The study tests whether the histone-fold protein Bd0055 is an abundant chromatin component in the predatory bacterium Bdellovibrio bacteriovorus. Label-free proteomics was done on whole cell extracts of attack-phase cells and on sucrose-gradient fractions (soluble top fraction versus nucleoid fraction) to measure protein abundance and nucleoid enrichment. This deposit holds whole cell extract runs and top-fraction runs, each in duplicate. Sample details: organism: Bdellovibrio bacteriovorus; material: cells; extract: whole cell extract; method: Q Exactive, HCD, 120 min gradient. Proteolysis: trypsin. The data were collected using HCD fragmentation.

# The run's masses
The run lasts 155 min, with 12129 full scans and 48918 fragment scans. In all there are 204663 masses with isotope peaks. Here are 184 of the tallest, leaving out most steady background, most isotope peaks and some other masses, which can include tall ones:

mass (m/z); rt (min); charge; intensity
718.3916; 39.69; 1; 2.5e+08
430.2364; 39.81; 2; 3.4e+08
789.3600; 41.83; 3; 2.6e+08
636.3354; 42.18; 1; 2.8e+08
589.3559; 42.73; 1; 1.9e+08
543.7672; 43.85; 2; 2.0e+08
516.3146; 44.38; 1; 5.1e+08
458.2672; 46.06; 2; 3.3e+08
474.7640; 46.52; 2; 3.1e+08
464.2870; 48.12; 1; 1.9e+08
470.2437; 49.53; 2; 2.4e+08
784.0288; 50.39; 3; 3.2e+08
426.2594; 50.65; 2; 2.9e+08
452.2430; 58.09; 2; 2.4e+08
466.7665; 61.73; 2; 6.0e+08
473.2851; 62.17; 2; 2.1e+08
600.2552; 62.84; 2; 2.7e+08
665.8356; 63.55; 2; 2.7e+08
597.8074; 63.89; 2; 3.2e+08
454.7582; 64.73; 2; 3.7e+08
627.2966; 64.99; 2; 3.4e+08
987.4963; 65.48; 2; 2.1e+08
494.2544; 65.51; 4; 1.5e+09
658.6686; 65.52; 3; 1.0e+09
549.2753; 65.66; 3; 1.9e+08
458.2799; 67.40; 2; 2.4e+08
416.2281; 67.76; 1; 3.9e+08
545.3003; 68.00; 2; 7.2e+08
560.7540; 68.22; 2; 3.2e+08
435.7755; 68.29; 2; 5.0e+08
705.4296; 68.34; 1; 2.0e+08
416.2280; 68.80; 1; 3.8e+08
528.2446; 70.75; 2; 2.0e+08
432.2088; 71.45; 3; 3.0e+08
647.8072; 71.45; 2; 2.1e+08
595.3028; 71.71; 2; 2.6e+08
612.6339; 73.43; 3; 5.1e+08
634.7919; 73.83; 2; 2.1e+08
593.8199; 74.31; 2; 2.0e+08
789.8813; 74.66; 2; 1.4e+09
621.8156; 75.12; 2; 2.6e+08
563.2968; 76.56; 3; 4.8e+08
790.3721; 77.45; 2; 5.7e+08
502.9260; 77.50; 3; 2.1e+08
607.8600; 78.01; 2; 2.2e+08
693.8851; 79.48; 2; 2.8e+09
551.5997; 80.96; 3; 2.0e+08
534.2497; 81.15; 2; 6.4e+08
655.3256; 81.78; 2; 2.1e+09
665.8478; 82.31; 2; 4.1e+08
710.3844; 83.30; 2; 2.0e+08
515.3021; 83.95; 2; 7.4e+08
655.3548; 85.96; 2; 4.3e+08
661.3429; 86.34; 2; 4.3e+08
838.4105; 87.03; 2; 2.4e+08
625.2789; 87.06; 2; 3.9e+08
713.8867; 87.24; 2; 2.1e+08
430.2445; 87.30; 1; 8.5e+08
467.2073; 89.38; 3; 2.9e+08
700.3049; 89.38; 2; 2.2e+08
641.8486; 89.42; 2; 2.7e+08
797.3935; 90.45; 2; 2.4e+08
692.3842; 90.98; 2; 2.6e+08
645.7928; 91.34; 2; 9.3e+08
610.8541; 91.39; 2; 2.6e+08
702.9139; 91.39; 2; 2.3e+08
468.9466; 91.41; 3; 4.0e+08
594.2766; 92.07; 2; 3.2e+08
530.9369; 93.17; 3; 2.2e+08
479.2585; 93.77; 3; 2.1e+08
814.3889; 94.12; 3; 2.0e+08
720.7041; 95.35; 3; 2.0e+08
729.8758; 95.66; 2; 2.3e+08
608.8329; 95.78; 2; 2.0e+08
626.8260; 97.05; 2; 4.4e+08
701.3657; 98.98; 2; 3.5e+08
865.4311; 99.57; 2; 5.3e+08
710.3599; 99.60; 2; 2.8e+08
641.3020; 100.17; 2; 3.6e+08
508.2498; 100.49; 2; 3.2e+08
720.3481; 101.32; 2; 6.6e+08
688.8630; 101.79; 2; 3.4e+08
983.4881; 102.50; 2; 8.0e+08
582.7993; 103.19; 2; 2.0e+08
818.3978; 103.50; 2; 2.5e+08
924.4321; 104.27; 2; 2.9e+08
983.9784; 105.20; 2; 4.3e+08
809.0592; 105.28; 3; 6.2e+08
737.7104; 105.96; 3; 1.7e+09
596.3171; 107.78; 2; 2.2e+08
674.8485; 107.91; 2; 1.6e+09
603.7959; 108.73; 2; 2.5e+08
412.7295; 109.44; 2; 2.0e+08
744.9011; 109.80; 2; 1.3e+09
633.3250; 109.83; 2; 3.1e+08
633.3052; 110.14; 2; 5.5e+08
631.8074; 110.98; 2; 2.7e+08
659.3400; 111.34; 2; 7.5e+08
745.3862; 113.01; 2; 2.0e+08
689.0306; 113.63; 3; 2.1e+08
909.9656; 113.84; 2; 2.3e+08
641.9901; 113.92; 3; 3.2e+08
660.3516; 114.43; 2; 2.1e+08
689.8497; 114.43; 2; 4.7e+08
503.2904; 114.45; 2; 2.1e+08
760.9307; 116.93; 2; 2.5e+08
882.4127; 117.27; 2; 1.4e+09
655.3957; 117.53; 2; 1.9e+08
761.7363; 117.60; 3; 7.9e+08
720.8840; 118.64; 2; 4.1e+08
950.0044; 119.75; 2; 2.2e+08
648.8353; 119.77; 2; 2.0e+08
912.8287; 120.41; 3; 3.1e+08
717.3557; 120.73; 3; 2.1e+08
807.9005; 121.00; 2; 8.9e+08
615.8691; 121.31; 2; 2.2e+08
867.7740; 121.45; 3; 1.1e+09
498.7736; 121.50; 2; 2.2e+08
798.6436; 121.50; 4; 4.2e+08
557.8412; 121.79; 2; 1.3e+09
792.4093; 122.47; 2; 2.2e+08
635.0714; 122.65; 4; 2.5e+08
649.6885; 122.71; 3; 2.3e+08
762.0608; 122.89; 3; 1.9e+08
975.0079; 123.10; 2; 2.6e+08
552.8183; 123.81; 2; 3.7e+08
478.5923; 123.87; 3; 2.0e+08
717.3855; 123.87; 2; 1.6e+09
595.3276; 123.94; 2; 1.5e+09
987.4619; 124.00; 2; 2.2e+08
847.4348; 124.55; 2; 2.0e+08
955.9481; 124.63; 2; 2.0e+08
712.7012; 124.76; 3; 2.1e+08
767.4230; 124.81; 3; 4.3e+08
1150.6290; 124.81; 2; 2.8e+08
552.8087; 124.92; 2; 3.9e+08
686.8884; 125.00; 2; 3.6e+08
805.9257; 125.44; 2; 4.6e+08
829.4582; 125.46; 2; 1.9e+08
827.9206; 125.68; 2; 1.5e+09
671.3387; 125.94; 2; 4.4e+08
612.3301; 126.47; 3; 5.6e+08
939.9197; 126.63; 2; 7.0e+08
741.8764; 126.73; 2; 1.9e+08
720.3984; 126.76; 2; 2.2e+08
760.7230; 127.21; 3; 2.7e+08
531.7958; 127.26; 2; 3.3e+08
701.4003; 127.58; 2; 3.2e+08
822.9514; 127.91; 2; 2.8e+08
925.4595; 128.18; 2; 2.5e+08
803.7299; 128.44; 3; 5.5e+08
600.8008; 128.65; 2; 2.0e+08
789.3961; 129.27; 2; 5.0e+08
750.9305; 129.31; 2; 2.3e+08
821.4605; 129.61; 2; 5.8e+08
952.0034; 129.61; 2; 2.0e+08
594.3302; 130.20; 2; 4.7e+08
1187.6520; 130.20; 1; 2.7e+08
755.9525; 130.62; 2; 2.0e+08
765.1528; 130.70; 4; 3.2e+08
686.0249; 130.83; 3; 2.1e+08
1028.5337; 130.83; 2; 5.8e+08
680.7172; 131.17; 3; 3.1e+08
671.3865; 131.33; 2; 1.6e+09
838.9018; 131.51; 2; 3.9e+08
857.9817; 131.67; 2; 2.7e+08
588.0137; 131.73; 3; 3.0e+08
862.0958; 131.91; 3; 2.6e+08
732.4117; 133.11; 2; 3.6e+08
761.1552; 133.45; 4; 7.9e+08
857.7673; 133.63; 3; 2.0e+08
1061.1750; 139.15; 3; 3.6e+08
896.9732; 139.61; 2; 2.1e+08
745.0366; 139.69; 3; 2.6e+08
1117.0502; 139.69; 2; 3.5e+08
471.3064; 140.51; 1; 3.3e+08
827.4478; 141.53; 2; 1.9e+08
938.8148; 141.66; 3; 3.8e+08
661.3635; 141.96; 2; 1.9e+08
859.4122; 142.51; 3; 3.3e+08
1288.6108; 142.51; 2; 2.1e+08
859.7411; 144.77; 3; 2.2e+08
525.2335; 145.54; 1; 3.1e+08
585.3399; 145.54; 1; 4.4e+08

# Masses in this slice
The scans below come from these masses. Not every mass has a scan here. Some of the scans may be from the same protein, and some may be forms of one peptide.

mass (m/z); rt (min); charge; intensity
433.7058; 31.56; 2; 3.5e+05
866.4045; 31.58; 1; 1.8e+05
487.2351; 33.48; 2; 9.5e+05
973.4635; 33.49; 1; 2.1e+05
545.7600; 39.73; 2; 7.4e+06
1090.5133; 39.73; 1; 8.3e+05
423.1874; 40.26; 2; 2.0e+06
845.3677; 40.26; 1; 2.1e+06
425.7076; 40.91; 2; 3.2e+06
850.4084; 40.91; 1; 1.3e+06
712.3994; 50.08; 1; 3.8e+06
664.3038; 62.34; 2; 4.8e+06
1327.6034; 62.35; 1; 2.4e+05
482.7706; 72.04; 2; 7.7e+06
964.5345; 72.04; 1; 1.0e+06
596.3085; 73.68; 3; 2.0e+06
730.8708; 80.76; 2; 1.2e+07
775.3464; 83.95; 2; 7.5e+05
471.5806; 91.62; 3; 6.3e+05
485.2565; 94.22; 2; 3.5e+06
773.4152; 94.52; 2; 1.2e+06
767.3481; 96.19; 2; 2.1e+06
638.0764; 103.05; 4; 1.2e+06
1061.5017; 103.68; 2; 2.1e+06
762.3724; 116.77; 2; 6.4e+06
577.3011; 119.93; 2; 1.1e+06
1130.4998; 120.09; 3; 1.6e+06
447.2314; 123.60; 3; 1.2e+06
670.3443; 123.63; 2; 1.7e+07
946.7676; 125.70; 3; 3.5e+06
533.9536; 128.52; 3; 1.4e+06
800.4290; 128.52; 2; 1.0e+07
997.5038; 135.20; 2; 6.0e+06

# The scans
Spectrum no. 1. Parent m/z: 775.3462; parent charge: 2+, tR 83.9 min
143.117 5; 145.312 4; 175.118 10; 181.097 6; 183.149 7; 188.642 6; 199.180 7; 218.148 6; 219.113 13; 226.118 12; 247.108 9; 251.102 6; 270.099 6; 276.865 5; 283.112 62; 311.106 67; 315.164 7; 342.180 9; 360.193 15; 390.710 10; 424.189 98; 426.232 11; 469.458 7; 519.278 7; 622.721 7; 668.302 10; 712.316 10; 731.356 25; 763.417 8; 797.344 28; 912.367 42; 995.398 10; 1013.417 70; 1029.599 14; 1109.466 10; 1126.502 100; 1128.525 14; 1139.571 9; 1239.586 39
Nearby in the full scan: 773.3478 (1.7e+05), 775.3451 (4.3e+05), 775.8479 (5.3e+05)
Interpretation: M(ox)YILTDEENSYR (confident)
Source protein: HD-GYP domain-containing protein (Bd1817, Q6MM30)
Fragment ions: 175.118 y1, 668.302 y5, 797.344 y6, 912.367 y7, 1013.417 y8, 1126.502 y9, 1239.586 y10, 311.106 b2, 424.189 b3, 995.398 y8-H2O, 1109.466 y9-NH3, 247.108 b2-CH4SO, 360.193 b3-CH4SO, 283.112 a2, 251.102 internal SY

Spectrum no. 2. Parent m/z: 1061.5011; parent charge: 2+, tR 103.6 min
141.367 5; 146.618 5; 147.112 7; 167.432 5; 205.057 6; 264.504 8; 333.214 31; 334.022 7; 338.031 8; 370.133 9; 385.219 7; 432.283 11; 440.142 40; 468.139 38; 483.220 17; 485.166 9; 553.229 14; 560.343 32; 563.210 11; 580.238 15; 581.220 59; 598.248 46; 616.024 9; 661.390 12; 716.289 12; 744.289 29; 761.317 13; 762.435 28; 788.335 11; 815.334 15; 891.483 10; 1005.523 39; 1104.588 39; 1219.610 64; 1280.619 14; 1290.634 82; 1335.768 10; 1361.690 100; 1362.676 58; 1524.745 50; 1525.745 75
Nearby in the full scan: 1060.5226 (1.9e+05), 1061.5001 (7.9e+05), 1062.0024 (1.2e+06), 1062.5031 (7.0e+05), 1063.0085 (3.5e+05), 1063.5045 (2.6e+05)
Interpretation: unassigned

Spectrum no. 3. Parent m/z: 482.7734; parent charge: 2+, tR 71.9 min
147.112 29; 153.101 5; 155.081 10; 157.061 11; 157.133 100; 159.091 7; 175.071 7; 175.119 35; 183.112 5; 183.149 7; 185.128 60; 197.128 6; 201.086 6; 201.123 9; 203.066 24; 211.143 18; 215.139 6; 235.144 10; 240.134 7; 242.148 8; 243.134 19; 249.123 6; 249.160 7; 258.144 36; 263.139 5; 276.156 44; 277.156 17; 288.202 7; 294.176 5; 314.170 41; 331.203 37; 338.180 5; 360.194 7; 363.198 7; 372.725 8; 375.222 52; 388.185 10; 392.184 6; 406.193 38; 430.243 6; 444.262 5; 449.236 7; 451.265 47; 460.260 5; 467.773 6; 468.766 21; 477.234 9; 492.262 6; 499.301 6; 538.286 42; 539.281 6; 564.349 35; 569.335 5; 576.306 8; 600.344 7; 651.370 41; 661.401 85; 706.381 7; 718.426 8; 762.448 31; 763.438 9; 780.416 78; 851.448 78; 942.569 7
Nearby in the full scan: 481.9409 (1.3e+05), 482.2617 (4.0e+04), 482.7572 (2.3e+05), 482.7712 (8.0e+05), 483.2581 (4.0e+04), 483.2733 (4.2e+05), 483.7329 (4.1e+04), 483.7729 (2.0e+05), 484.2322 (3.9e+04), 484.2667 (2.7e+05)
Interpretation: LAELYVEK (confident)
Source protein: Adventurous gliding motility protein U (agmU, Q6MPL7)
Fragment ions: 147.112 y1, 276.156 y2, 375.222 y3, 538.286 y4, 651.370 y5, 780.416 y6, 851.448 y7, 185.128 b2, 314.170 b3, 258.144 y2-H2O, 157.133 a2, 201.086 internal AE, 215.139 internal EL-CO, 235.144 internal YV-CO, 243.134 internal EL, 249.160 internal LY-CO, 263.139 internal YV, 277.156 internal LY, 388.185 internal ELY-H2O, 392.184 internal YVE, 406.193 internal ELY, 477.234 internal AELY

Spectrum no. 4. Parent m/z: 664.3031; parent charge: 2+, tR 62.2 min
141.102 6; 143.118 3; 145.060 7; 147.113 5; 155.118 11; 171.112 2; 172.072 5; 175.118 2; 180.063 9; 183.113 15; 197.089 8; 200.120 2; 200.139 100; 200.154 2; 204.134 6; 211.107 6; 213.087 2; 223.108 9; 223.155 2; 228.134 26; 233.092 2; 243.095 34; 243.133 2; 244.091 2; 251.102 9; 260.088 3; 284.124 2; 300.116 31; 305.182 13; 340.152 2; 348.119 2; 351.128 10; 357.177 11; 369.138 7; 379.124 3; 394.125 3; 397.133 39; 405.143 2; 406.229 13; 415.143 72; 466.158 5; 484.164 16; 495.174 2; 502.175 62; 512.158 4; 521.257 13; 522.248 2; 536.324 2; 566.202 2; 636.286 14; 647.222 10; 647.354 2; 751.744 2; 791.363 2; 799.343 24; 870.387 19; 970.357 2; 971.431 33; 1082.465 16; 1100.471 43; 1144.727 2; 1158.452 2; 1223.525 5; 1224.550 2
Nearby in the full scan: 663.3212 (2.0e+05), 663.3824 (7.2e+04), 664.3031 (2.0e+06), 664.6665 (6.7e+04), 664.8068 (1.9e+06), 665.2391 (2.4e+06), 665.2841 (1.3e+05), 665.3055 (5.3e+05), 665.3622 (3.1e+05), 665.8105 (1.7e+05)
Interpretation: NIETAYDDTTGK (confident)
Source protein: HD-GYP domain-containing protein (Bd1817, Q6MM30)
Fragment ions: 147.113 y1, 204.134 y2, 305.182 y3, 406.229 y4, 521.257 y5, 636.286 y6, 799.343 y7, 870.387 y8, 971.431 y9, 1100.471 y10, 228.134 b2, 357.177 b3, 1082.465 y10-H2O, 211.107 b2-NH3, 340.152 b3-NH3, 200.139 a2, 243.133 internal IE, 394.125 internal YDD, 495.174 internal YDDT

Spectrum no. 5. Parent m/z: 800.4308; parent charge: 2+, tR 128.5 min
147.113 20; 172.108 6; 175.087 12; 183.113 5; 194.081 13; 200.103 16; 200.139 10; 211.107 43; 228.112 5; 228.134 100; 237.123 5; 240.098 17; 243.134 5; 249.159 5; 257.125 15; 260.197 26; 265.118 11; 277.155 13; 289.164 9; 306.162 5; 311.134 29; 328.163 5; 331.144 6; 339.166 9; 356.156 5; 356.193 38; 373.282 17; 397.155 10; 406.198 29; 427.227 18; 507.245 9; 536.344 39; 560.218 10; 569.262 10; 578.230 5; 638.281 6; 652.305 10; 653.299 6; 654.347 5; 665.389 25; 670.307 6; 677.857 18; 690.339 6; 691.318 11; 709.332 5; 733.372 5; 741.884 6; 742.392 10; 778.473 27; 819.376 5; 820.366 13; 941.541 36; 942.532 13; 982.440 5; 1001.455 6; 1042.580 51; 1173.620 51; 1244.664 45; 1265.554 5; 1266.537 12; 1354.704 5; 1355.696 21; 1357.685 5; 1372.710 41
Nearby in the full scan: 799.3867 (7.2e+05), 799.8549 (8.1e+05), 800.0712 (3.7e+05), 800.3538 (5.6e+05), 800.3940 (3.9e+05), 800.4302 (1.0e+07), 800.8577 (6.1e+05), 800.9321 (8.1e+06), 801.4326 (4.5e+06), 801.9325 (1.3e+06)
Interpretation: VQQAMTYLEYIIK (probable)
Source protein: Adventurous gliding motility protein U (agmU, Q6MPL7)
Fragment ions: 147.113 y1, 260.197 y2, 373.282 y3, 536.344 y4, 665.389 y5, 778.473 y6, 941.541 y7, 1042.580 y8, 1173.620 y9, 1244.664 y10, 1372.710 y11, 228.134 b2, 356.193 b3, 427.227 b4, 1354.704 y11-H2O, 1355.696 y11-NH3, 677.857 y11-H2O++, 741.884 y12-H2O++, 211.107 b2-NH3, 339.166 b3-NH3, 200.139 a2, 172.108 internal QA-CO, 200.103 internal QA, 237.123 internal TY-CO, 243.134 internal LE, 249.159 internal YL-CO, 257.125 internal QQ, 265.118 internal TY, 277.155 internal YL, 328.163 internal QQA, 331.144 internal QAM, 406.198 internal YLE, 507.245 internal TYLE, 569.262 internal YLEY, 742.392 y12-H2O++ 13C

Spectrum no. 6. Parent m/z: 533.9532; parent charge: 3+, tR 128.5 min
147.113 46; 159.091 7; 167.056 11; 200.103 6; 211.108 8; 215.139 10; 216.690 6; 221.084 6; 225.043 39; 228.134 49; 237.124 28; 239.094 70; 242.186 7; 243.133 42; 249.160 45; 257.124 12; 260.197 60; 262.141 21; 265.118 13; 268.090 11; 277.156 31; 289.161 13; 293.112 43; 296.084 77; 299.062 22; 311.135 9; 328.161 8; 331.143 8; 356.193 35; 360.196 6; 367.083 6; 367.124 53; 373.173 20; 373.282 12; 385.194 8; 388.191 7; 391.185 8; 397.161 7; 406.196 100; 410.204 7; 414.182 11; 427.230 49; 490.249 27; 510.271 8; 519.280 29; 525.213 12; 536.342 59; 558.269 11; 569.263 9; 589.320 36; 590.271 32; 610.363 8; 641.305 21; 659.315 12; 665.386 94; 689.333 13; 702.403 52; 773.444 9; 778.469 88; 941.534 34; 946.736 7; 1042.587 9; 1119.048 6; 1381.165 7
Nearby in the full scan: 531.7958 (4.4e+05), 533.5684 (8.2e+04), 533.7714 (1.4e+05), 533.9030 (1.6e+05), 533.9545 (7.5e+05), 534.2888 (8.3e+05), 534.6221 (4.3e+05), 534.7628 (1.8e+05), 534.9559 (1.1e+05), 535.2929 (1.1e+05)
The same neutral mass as scan 5, in a different charge state and at about the same time. Recurring here: that scan's y1, y2, y3, y4, y5, y6, y7 and y8.
Interpretation: VQQAMTYLEYIIK (confident)
Source protein: Adventurous gliding motility protein U (agmU, Q6MPL7)
Fragment ions: 147.113 y1, 260.197 y2, 373.282 y3, 536.342 y4, 665.386 y5, 778.469 y6, 941.534 y7, 1042.587 y8, 228.134 b2, 356.193 b3, 427.230 b4, 558.269 b5, 659.315 b6, 242.186 y2-H2O, 211.108 b2-NH3, 410.204 b4-NH3, 641.305 b6-H2O, 328.161 internal QQA, 331.143 internal QAM, 406.196 internal YLE, 519.280 internal LEYI, 569.263 internal YLEY

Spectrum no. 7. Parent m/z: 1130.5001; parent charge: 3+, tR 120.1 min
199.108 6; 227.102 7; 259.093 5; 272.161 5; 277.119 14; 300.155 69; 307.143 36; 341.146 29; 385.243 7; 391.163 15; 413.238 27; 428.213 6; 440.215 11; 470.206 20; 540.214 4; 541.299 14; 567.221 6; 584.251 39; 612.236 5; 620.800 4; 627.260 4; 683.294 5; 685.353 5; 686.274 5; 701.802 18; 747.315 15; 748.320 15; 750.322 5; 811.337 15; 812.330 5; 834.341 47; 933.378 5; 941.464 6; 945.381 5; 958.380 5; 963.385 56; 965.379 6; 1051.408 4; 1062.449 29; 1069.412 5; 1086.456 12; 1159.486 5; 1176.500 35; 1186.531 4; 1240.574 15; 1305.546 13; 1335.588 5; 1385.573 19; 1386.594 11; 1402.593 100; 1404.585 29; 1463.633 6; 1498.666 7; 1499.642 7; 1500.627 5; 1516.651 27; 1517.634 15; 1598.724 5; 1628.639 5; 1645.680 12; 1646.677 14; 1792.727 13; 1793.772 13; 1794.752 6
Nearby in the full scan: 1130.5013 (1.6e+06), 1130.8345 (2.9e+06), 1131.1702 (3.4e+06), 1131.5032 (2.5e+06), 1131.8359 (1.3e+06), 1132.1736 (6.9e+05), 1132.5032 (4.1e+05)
Interpretation: ADIIQGSQQNNAEEVFENPENVESYNYC(cam)K (confident)
Source protein: HD-GYP domain-containing protein (Bd1817, Q6MM30)
Fragment ions: 307.143 y2, 470.206 y3, 584.251 y4, 747.315 y5, 834.341 y6, 963.385 y7, 1062.449 y8, 1176.500 y9, 1305.546 y10, 1402.593 y11, 701.802 y11++, 1516.651 y12, 1645.680 y13, 1792.727 y14, 300.155 b3, 413.238 b4, 541.299 b5, 685.353 b7, 941.464 b9, 1240.574 b12, 1498.666 b14, 567.221 y4-NH3, 945.381 y7-H2O, 1159.486 y9-NH3, 1385.573 y11-NH3, 750.322 y12-NH3++, 1628.639 y13-NH3, 272.161 a3, 385.243 a4, 199.108 internal PE-CO, 227.102 internal PE, 259.093 internal EE, 277.119 internal FE, 341.146 internal ENP, 391.163 internal FEN, 440.215 internal PENV, 1646.677 y13 13C

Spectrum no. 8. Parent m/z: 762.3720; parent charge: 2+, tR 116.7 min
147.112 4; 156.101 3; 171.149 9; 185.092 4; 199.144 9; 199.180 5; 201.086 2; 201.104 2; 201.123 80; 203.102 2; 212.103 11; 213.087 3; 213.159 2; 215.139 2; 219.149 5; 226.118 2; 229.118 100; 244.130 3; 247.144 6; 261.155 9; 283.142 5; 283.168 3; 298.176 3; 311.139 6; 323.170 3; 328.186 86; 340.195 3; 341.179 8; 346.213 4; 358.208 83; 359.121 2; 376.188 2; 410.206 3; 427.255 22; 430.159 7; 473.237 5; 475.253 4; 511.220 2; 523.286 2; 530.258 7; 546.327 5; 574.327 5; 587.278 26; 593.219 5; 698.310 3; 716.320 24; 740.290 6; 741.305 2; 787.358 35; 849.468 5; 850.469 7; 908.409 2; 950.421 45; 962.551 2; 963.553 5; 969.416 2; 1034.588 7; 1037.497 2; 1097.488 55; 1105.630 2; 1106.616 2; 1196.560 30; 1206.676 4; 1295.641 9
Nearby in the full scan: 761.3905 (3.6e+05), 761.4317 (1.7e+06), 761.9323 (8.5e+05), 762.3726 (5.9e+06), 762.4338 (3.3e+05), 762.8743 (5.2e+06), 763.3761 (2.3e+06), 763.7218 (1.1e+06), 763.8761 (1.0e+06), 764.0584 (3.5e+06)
Interpretation: DIVVFYAEGGDPNK (confident)
Source protein: Adventurous gliding motility protein U (agmU, Q6MPL7)
Fragment ions: 147.112 y1, 261.155 y2, 358.208 y3, 473.237 y4, 530.258 y5, 587.278 y6, 716.320 y7, 787.358 y8, 950.421 y9, 1097.488 y10, 1196.560 y11, 229.118 b2, 328.186 b3, 427.255 b4, 574.327 b5, 244.130 y2-NH3, 340.195 y3-H2O, 341.179 y3-NH3, 698.310 y7-H2O, 201.123 a2, 546.327 a5, 171.149 internal VV-CO, 185.092 internal DP-CO, 199.144 internal VV, 201.086 internal AE, 212.103 internal PN, 213.087 internal DP, 213.159 internal IV, 219.149 internal VF-CO, 247.144 internal VF, 283.142 internal FY-CO, 311.139 internal FY, 346.213 internal VVF, 359.121 internal EGGD, 410.206 internal VFY, 511.220 internal FYAE

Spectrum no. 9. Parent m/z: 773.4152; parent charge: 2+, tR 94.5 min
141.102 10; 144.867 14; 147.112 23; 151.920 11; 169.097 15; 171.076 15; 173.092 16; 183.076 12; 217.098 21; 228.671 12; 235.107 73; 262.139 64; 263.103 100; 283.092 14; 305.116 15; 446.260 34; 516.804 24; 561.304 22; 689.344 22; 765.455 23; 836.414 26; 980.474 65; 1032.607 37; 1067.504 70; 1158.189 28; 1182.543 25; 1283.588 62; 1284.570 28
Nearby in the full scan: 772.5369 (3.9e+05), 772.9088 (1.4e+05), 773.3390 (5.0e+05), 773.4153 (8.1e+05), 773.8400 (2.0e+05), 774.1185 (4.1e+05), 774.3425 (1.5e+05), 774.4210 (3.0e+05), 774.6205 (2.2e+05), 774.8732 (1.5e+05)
Interpretation: not identified

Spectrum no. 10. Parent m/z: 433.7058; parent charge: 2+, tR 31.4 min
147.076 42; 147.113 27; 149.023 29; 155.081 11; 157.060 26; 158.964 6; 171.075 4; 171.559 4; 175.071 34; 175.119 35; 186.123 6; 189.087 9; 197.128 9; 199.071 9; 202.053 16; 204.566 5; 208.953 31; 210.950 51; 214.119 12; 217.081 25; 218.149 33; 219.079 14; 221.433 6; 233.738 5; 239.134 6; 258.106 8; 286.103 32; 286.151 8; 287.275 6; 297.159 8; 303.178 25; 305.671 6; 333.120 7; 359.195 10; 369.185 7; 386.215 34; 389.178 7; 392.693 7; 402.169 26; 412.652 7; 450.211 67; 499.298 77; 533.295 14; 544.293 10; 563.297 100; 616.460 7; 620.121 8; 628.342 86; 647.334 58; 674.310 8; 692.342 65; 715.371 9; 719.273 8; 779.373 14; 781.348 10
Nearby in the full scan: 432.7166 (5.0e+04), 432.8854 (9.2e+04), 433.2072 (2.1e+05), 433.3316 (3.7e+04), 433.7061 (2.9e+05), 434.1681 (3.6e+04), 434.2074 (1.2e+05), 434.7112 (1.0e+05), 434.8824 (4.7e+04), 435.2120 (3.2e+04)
Interpretation: SSEIM(ox)QR (confident)
Source protein: Adventurous gliding motility protein U (agmU, Q6MPL7)
Fragment ions: 175.119 y1, 303.178 y2, 450.211 y3, 563.297 y4, 692.342 y5, 779.373 y6, 175.071 b2, 286.151 y2-NH3, 386.215 y3-CH4SO, 499.298 y4-CH4SO, 628.342 y5-CH4SO, 715.371 y6-CH4SO, 157.060 b2-H2O, 286.103 b3-H2O, 147.076 a2

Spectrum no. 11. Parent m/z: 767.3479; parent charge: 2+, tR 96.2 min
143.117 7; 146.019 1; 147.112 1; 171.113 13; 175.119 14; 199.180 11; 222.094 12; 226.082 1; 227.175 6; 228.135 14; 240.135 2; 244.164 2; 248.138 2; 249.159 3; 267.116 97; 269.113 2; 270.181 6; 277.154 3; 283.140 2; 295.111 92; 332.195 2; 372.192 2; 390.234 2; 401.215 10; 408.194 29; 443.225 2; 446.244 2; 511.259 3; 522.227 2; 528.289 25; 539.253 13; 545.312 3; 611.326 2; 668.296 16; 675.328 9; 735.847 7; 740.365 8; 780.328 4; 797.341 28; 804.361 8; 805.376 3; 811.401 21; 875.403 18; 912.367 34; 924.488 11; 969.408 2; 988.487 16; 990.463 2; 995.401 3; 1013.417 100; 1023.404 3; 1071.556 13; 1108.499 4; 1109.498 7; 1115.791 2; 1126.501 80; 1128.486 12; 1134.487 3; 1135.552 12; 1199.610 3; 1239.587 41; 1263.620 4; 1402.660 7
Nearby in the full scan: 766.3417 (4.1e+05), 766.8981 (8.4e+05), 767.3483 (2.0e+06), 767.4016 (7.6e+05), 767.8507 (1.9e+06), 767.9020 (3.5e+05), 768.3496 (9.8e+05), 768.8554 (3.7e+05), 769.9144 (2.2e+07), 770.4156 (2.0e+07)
Against scan 1, this peptide measures about 16.00 Da lighter. The peaks in common include scan 1's y1, y5, y6, y7, y8, y9 and y10. Shifted by that mass: scan 1's b2 to 295.111, b3 to 408.194.
Interpretation: MYILTDEENSYR (confident)
Source protein: HD-GYP domain-containing protein (Bd1817, Q6MM30)
Fragment ions: 175.119 y1, 539.253 y4, 668.296 y5, 797.341 y6, 912.367 y7, 1013.417 y8, 1126.501 y9, 1239.587 y10, 1402.660 y11, 295.111 b2, 408.194 b3, 522.227 y4-NH3, 995.401 y8-H2O, 1108.499 y9-H2O, 267.116 a2, 199.180 internal IL-CO, 227.175 internal IL, 249.159 internal YI-CO, 277.154 internal YI
Probably co-isolated: AVVQFLAEM(ox)PGQAR [z=2] - 171.113 b2, 270.181 b3, 528.289 y5, 675.328 y6, 804.361 y7, 875.403 y8, 988.487 y9, 1135.552 y10, 1263.620 y11

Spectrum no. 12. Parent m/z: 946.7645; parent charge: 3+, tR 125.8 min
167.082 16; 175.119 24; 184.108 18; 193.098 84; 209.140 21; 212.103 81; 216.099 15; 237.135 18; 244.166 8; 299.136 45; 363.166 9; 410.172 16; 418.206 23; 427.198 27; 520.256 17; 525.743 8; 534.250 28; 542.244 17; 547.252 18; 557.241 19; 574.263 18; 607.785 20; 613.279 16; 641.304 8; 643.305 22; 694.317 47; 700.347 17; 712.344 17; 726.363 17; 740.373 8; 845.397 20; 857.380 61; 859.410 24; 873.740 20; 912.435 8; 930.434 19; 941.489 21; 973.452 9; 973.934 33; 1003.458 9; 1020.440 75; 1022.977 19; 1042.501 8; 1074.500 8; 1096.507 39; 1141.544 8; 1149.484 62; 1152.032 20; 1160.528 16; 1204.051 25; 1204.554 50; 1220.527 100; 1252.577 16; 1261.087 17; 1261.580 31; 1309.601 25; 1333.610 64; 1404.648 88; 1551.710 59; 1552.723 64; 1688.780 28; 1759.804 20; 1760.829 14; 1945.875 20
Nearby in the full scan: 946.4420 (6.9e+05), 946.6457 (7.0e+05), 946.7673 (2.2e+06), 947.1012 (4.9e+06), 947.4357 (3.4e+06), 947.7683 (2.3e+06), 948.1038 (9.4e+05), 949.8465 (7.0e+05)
Interpretation: GYPNSQFVGEAHFALAEYYFENER (confident)
Source protein: Adventurous gliding motility protein U (agmU, Q6MPL7)
Fragment ions: 175.119 y1, 418.206 y3, 547.252 y4, 694.317 y5, 857.380 y6, 1020.440 y7, 1149.484 y8, 1220.527 y9, 1333.610 y10, 1404.648 y11, 1551.710 y12, 1688.780 y13, 1759.804 y14, 1945.875 y16, 973.452 y16++, 1022.977 y17++, 1096.507 y18++, 1160.528 y19++, 1204.051 y20++, 1261.087 y21++, 1309.601 y22++, 845.397 b16++, 1152.032 y19-NH3++, 1252.577 y21-NH3++, 193.098 a2, 184.108 internal PN-CO, 212.103 internal PN, 216.099 internal SQ, 299.136 internal PNS, 363.166 internal SQF, 574.263 internal PNSQF, 1204.554 y20++ 13C, 1261.580 y21++ 13C, 1552.723 y12 13C

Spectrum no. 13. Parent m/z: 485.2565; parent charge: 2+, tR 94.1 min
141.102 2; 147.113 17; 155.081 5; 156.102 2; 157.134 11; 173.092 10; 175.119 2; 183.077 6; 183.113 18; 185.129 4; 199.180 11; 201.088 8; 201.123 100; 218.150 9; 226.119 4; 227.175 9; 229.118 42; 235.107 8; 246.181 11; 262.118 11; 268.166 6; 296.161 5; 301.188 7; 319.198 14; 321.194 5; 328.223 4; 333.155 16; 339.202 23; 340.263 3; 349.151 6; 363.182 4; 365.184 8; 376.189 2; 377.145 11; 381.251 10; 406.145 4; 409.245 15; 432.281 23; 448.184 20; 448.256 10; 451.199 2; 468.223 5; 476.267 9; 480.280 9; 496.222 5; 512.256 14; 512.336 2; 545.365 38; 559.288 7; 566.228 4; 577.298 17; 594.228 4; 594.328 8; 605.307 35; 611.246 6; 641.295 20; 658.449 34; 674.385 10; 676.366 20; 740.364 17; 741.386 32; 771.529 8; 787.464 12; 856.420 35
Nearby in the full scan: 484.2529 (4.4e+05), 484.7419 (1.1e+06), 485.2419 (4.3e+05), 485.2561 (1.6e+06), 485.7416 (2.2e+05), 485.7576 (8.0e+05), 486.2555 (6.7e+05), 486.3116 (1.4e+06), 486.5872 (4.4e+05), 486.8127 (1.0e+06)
Interpretation: IDFNAYVK (confident)
Source protein: HD-GYP domain-containing protein (Bd1817, Q6MM30)
Fragment ions: 147.113 y1, 246.181 y2, 409.245 y3, 480.280 y4, 594.328 y5, 741.386 y6, 856.420 y7, 229.118 b2, 376.189 b3, 577.298 y5-NH3, 201.123 a2, 333.155 internal FNA, 349.151 internal NAY, 377.145 internal DFN, 448.184 internal DFNA, 496.222 internal FNAY
Probably co-isolated: DLVEFM(ox)AK [z=2] - 218.150 y2, 365.184 y3, 512.256 y4, 641.295 y5, 740.364 y6

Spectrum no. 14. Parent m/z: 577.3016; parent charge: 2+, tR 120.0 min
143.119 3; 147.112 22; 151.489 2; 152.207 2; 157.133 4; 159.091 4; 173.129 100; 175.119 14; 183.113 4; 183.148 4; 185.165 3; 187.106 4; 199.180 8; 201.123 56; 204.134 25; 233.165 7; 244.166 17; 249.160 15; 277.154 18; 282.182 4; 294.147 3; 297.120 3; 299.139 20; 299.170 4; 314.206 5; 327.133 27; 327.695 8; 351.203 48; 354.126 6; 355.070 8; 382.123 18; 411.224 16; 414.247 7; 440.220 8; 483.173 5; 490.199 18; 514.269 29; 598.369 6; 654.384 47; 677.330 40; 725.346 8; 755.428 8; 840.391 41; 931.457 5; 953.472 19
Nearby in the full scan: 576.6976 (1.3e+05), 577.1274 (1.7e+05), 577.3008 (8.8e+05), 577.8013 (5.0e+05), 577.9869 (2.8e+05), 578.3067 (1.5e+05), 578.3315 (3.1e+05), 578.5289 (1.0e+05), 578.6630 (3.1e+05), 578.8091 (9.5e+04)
Interpretation: SLIYYYFGK (confident)
Source protein: Uncharacterized protein (Bd1991, Q6MLL6)
Fragment ions: 147.112 y1, 204.134 y2, 351.203 y3, 514.269 y4, 677.330 y5, 840.391 y6, 953.472 y7, 201.123 b2, 314.206 b3, 187.106 y2-NH3, 183.113 b2-H2O, 173.129 a2, 249.160 internal IY-CO, 277.154 internal IY, 299.139 internal YY-CO, 327.133 internal YY, 440.220 internal IYY, 490.199 internal YYY

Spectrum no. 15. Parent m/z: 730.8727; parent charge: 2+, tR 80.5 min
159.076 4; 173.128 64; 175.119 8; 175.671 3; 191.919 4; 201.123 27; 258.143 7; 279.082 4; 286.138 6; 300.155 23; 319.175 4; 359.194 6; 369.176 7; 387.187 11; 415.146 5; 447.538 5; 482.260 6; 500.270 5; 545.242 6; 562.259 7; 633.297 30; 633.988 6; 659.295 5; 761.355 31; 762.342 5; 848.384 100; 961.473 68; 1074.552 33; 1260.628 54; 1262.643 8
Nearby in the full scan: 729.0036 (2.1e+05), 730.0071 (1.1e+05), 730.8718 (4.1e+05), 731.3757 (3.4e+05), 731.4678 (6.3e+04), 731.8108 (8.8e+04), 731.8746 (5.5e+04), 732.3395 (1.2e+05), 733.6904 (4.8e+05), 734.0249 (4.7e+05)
Interpretation: TVGELLSQANEGSR (confident)
Source protein: Adventurous gliding motility protein U (agmU, Q6MPL7)
Fragment ions: 175.119 y1, 319.175 y3, 562.259 y5, 633.297 y6, 761.355 y7, 848.384 y8, 961.473 y9, 1074.552 y10, 1260.628 y12, 201.123 b2, 258.143 b3, 387.187 b4, 500.270 b5, 369.176 b4-H2O, 482.260 b5-H2O, 173.128 a2, 359.194 a4, 286.138 internal VGE, 300.155 internal GEL

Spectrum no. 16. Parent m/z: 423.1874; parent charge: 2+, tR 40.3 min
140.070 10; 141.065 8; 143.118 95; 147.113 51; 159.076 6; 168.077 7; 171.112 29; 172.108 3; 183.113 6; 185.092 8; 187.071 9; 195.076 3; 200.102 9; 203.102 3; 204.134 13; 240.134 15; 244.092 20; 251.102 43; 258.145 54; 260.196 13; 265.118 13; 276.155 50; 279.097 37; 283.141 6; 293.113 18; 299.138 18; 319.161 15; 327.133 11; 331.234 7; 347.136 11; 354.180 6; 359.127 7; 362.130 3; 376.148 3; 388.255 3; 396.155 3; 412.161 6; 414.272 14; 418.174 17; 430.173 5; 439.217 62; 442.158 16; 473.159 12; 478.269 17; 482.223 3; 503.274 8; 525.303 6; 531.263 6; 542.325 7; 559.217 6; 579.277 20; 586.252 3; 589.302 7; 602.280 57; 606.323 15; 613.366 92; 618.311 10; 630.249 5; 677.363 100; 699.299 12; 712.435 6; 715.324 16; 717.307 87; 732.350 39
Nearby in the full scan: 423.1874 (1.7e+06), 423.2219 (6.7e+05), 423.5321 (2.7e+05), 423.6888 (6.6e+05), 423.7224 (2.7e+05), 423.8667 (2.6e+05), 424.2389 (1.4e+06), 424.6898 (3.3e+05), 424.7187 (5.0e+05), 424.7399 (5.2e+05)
Interpretation: GADYYEK (confident)
Source protein: Adventurous gliding motility protein U (agmU, Q6MPL7)
Fragment ions: 147.113 y1, 276.155 y2, 439.217 y3, 602.280 y4, 717.307 y5, 244.092 b3, 258.145 y2-H2O, 699.299 y5-H2O, 442.158 internal DYY

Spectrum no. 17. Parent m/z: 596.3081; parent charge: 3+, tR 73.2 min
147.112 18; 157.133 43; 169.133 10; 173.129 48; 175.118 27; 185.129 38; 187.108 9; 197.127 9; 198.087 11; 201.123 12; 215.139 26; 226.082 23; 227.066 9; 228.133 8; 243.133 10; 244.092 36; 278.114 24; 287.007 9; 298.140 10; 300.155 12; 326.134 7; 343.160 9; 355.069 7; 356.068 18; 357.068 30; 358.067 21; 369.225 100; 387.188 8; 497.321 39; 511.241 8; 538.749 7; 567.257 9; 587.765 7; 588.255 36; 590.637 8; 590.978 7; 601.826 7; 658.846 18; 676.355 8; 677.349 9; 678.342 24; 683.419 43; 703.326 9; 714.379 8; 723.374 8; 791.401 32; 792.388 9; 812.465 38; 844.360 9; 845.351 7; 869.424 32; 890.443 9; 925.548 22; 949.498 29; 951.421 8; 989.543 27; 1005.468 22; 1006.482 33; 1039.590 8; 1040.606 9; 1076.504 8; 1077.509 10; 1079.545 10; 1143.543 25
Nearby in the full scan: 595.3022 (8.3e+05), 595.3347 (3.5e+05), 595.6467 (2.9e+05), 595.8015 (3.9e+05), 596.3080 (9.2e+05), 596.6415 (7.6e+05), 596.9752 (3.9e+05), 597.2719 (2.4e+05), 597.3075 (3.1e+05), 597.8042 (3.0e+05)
Interpretation: QDVQNYNLESVKPPR (confident)
Source protein: Adventurous gliding motility protein U (agmU, Q6MPL7)
Fragment ions: 175.118 y1, 369.225 y3, 497.321 y4, 683.419 y6, 812.465 y7, 925.548 y8, 1039.590 y9, 601.826 y10++, 658.846 y11++, 244.092 b2, 343.160 b3, 714.379 y12-NH3++, 226.082 b2-H2O, 227.066 b2-NH3, 326.134 b3-NH3, 567.257 b5-H2O, 844.360 b7-H2O, 845.351 b7-NH3, 590.637 precursor-NH3+++

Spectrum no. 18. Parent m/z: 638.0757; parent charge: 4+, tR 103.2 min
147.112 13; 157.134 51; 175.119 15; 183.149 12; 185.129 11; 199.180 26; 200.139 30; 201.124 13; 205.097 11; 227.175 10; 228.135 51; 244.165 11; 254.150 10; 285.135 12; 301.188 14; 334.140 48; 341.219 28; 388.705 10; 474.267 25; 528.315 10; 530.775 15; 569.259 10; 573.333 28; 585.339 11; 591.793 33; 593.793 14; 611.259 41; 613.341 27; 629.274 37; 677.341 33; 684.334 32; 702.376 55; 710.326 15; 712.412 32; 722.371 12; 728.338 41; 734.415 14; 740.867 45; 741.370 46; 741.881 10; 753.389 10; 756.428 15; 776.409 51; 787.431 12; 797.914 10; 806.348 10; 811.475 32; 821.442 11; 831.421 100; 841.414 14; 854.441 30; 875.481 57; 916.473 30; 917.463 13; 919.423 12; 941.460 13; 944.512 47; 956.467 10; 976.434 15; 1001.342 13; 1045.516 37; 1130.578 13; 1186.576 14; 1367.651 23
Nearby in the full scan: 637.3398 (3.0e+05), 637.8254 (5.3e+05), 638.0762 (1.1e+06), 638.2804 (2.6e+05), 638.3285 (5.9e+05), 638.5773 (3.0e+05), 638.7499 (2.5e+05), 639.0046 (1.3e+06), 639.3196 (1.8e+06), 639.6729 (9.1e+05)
Interpretation: HFDQTVINIIGQHEETINGTGPK isolated at M+1 (confident)
Source protein: HD-GYP domain-containing protein (Bd1817, Q6MM30)
Fragment ions: 147.112 y1, 244.165 y2, 301.188 y3, 787.431 y8, 916.473 y9, 1045.516 y10, 591.793 y11++, 1367.651 y13, 684.334 y13++, 740.867 y14++, 854.441 y16++, 285.135 b2, 629.274 b5, 728.338 b6, 841.414 b7, 611.259 b5-H2O, 710.326 b6-H2O, 341.219 internal INI, 741.370 y14++ 13C

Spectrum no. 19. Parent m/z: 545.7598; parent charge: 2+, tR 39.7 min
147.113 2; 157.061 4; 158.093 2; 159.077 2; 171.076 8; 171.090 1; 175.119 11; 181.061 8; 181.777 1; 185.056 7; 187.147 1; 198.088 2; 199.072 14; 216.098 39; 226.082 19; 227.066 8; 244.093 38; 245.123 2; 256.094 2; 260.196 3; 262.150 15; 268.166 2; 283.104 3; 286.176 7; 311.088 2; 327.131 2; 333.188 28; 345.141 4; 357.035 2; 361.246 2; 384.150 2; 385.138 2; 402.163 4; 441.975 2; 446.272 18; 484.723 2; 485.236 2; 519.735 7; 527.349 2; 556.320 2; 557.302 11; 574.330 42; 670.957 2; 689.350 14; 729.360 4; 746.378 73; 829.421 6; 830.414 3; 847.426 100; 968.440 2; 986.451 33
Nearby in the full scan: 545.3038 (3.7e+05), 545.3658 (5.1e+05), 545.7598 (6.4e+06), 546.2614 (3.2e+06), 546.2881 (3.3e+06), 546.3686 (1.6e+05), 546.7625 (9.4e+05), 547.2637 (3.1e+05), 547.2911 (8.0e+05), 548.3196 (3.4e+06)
Interpretation: NETGDQLASR (confident)
Source protein: Adventurous gliding motility protein U (agmU, Q6MPL7)
Fragment ions: 175.119 y1, 262.150 y2, 333.188 y3, 446.272 y4, 574.330 y5, 746.378 y7, 847.426 y8, 244.093 b2, 345.141 b3, 402.163 b4, 158.093 y1-NH3, 245.123 y2-NH3, 556.320 y5-H2O, 557.302 y5-NH3, 829.421 y8-H2O, 226.082 b2-H2O, 227.066 b2-NH3, 327.131 b3-H2O, 384.150 b4-H2O, 385.138 b4-NH3, 216.098 a2, 159.077 internal TG

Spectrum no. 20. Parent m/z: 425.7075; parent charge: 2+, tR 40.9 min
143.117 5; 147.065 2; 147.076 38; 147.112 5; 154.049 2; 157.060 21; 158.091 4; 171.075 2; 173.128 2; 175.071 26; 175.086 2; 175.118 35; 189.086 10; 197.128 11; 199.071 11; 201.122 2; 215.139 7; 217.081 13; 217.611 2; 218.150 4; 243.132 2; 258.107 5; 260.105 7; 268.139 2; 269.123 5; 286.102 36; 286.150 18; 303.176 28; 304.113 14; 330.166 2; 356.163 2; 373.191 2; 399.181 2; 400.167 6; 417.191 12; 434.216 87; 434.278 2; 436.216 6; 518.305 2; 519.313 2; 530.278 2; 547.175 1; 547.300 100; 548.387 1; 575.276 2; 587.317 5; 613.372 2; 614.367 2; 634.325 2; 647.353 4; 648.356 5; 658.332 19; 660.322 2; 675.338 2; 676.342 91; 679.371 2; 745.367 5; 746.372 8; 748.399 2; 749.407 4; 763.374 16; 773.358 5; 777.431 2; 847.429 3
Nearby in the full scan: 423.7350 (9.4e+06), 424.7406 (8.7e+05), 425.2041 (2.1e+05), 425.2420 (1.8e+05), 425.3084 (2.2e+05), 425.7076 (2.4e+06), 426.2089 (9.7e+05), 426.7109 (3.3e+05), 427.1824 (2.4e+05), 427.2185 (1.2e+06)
Against scan 10, this peptide measures about 16.00 Da lighter. Recurring here: that scan's b2, y1 and y2. Moved by the same mass: that scan's y3 to 434.216, y4 to 547.300, y5 to 676.342, y6 to 763.374.
Interpretation: SSEIMQR (confident)
Source protein: Adventurous gliding motility protein U (agmU, Q6MPL7)
Fragment ions: 175.118 y1, 303.176 y2, 434.216 y3, 547.300 y4, 676.342 y5, 763.374 y6, 175.071 b2, 304.113 b3, 158.091 y1-NH3, 286.150 y2-NH3, 530.278 y4-NH3, 658.332 y5-H2O, 745.367 y6-H2O, 157.060 b2-H2O, 286.102 b3-H2O, 147.076 a2, 189.086 internal SE-CO, 199.071 internal SE-H2O, 215.139 internal EI-CO, 217.081 internal SE, 243.132 internal EI, 260.105 internal MQ, 330.166 internal SEI, 373.191 internal IMQ

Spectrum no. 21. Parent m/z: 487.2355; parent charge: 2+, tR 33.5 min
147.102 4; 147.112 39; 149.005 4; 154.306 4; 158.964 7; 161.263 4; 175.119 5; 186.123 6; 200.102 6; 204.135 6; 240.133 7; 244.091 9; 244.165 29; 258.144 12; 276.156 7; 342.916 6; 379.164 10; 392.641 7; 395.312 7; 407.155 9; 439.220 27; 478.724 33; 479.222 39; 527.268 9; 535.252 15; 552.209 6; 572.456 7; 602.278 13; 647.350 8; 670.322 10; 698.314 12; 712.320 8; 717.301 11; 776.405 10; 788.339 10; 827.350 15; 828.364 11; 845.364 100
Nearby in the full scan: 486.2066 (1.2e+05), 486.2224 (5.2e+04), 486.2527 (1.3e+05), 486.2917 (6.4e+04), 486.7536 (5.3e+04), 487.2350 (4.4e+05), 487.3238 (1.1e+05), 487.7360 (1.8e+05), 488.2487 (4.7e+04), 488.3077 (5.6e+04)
Compared with scan 16, the neutral mass is about 128.10 Da heavier. Recurring here: scan 16's y1, y2, y3, y4 and y5.
Interpretation: KGADYYEK (confident)
Source protein: Adventurous gliding motility protein U (agmU, Q6MPL7)
Fragment ions: 147.112 y1, 276.156 y2, 439.220 y3, 602.278 y4, 717.301 y5, 788.339 y6, 845.364 y7, 186.123 b2, 535.252 b5, 698.314 b6, 827.350 b7, 258.144 y2-H2O, 240.133 b3-NH3, 478.724 precursor-NH3++, 244.091 internal GAD, 407.155 internal GADY, 479.222 precursor-NH3++ 13C

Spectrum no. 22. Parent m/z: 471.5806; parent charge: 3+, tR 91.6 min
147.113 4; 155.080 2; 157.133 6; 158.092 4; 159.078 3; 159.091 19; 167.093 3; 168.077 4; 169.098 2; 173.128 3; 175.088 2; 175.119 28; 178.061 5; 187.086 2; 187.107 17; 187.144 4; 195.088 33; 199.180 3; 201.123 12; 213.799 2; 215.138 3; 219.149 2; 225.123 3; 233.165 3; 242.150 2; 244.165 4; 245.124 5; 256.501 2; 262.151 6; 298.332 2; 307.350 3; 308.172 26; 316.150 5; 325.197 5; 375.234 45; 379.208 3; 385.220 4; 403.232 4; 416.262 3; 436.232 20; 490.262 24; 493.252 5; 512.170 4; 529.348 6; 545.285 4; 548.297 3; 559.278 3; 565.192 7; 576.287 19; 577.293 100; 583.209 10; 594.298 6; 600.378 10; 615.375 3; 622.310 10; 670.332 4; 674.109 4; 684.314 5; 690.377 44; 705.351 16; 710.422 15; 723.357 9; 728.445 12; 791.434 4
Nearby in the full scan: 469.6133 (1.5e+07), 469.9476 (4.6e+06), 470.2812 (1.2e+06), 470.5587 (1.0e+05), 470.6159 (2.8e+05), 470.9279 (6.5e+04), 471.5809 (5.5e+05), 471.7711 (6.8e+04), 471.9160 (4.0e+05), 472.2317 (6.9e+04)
Interpretation: GHLQWTLSDISR (confident)
Source protein: Uncharacterized protein (Bd1991, Q6MLL6)
Fragment ions: 175.119 y1, 262.151 y2, 375.234 y3, 490.262 y4, 577.293 y5, 690.377 y6, 195.088 b2, 308.172 b3, 436.232 b4, 622.310 b5, 723.357 b6, 158.092 y1-NH3, 245.124 y2-NH3, 559.278 y5-H2O, 705.351 b6-H2O, 167.093 a2, 173.128 internal LS-CO, 187.144 internal TL-CO, 201.123 internal LS, 215.138 internal TL, 242.150 internal LQ, 316.150 internal LSD, 379.208 internal HLQ, 159.091 Imm-W

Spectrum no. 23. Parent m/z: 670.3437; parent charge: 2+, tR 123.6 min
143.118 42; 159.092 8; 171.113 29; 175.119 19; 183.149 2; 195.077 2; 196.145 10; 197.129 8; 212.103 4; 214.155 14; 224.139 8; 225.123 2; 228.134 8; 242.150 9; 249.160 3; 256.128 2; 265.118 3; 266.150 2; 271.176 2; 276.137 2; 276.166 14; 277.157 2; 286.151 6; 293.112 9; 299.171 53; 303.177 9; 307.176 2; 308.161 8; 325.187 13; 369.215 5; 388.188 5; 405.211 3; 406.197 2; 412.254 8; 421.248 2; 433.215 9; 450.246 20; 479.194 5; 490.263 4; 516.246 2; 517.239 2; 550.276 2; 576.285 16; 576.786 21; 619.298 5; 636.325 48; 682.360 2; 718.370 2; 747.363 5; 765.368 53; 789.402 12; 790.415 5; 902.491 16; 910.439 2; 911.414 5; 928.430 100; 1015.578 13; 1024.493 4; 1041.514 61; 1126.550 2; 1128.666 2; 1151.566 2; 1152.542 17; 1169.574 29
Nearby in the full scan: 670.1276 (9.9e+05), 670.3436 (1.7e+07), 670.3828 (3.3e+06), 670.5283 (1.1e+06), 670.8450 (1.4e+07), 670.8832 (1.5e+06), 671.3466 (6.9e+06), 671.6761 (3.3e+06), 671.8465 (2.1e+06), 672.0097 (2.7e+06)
Interpretation: AVQLYEWFQR (confident)
Source protein: Adventurous gliding motility protein U (agmU, Q6MPL7)
Fragment ions: 175.119 y1, 303.177 y2, 450.246 y3, 636.325 y4, 765.368 y5, 928.430 y6, 1041.514 y7, 1169.574 y8, 171.113 b2, 299.171 b3, 412.254 b4, 286.151 y2-NH3, 433.215 y3-NH3, 619.298 y4-NH3, 747.363 y5-H2O, 1024.493 y7-NH3, 1151.566 y8-H2O, 1152.542 y8-NH3, 576.285 y8-H2O++, 143.118 a2, 271.176 a3, 214.155 internal QL-CO, 228.134 internal VQ, 242.150 internal QL, 265.118 internal YE-CO, 293.112 internal YE, 388.188 internal LYE-H2O, 405.211 internal QLY, 406.197 internal LYE, 479.194 internal YEW, 159.092 Imm-W, 576.786 y8-H2O++ 13C
Probably co-isolated: NPIILALDVDTR [z=2] - 212.103 b2, 276.166 y2, 325.187 b3, 490.263 y4, 718.370 y6, 902.491 y8, 1015.578 y9, 1128.666 y10

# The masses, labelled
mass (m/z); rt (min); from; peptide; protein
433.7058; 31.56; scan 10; SSEIM(ox)QR; agmU
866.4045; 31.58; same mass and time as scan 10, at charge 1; SSEIM(ox)QR; agmU
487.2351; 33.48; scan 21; KGADYYEK; agmU
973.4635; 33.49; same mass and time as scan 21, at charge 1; KGADYYEK; agmU
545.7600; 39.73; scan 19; NETGDQLASR; agmU
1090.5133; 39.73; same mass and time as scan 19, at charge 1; NETGDQLASR; agmU
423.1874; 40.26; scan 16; GADYYEK; agmU
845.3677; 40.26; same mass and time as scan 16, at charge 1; GADYYEK; agmU
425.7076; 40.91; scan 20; SSEIMQR; agmU
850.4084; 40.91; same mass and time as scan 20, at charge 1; SSEIMQR; agmU
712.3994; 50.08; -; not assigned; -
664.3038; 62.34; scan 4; NIETAYDDTTGK; HD-GYP domain-containing protein (Q6MM30)
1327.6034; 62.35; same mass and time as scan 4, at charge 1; NIETAYDDTTGK; HD-GYP domain-containing protein (Q6MM30)
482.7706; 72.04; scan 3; LAELYVEK; agmU
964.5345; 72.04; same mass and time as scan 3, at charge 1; LAELYVEK; agmU
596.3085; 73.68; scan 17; QDVQNYNLESVKPPR; agmU
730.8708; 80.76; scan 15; TVGELLSQANEGSR; agmU
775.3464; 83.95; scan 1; M(ox)YILTDEENSYR; HD-GYP domain-containing protein (Q6MM30)
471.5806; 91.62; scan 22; GHLQWTLSDISR; Uncharacterized protein (Q6MLL6)
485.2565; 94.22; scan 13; IDFNAYVK; HD-GYP domain-containing protein (Q6MM30)
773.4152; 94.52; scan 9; not assigned; -
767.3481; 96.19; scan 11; MYILTDEENSYR; HD-GYP domain-containing protein (Q6MM30)
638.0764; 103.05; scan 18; HFDQTVINIIGQHEETINGTGPK isolated at M+1; HD-GYP domain-containing protein (Q6MM30)
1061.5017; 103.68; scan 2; not assigned; -
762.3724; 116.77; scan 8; DIVVFYAEGGDPNK; agmU
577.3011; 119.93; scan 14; SLIYYYFGK; Uncharacterized protein (Q6MLL6)
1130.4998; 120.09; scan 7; ADIIQGSQQNNAEEVFENPENVESYNYC(cam)K; HD-GYP domain-containing protein (Q6MM30)
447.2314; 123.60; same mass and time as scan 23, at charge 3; AVQLYEWFQR; agmU
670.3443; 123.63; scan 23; AVQLYEWFQR; agmU
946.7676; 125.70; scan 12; GYPNSQFVGEAHFALAEYYFENER; agmU
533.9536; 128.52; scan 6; VQQAMTYLEYIIK; agmU
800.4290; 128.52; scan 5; VQQAMTYLEYIIK; agmU
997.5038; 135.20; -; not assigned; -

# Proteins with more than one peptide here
- Scans 1, 4, 7, 11, 13 and 18: 5 peptides of HD-GYP domain-containing protein (Bd1817, Q6MM30). These scans cover residues 17-24, 55-66, 72-83, 89-117 and 225-247 of its 308 residues.
- Scans 3, 5, 6, 8, 10, 12, 15, 16, 17, 19, 20, 21 and 23: 11 peptides of Adventurous gliding motility protein U (agmU, Q6MPL7). These scans cover residues 39-52, 74-95, 135-142, 184-193, 220-227, 231-254, 291-303, 307-316 and 331-344 of its 1066 residues.
- Scans 14 and 22: 2 peptides of Uncharacterized protein (Bd1991, Q6MLL6). These scans cover residues 4-15 and 22-30 of its 147 residues.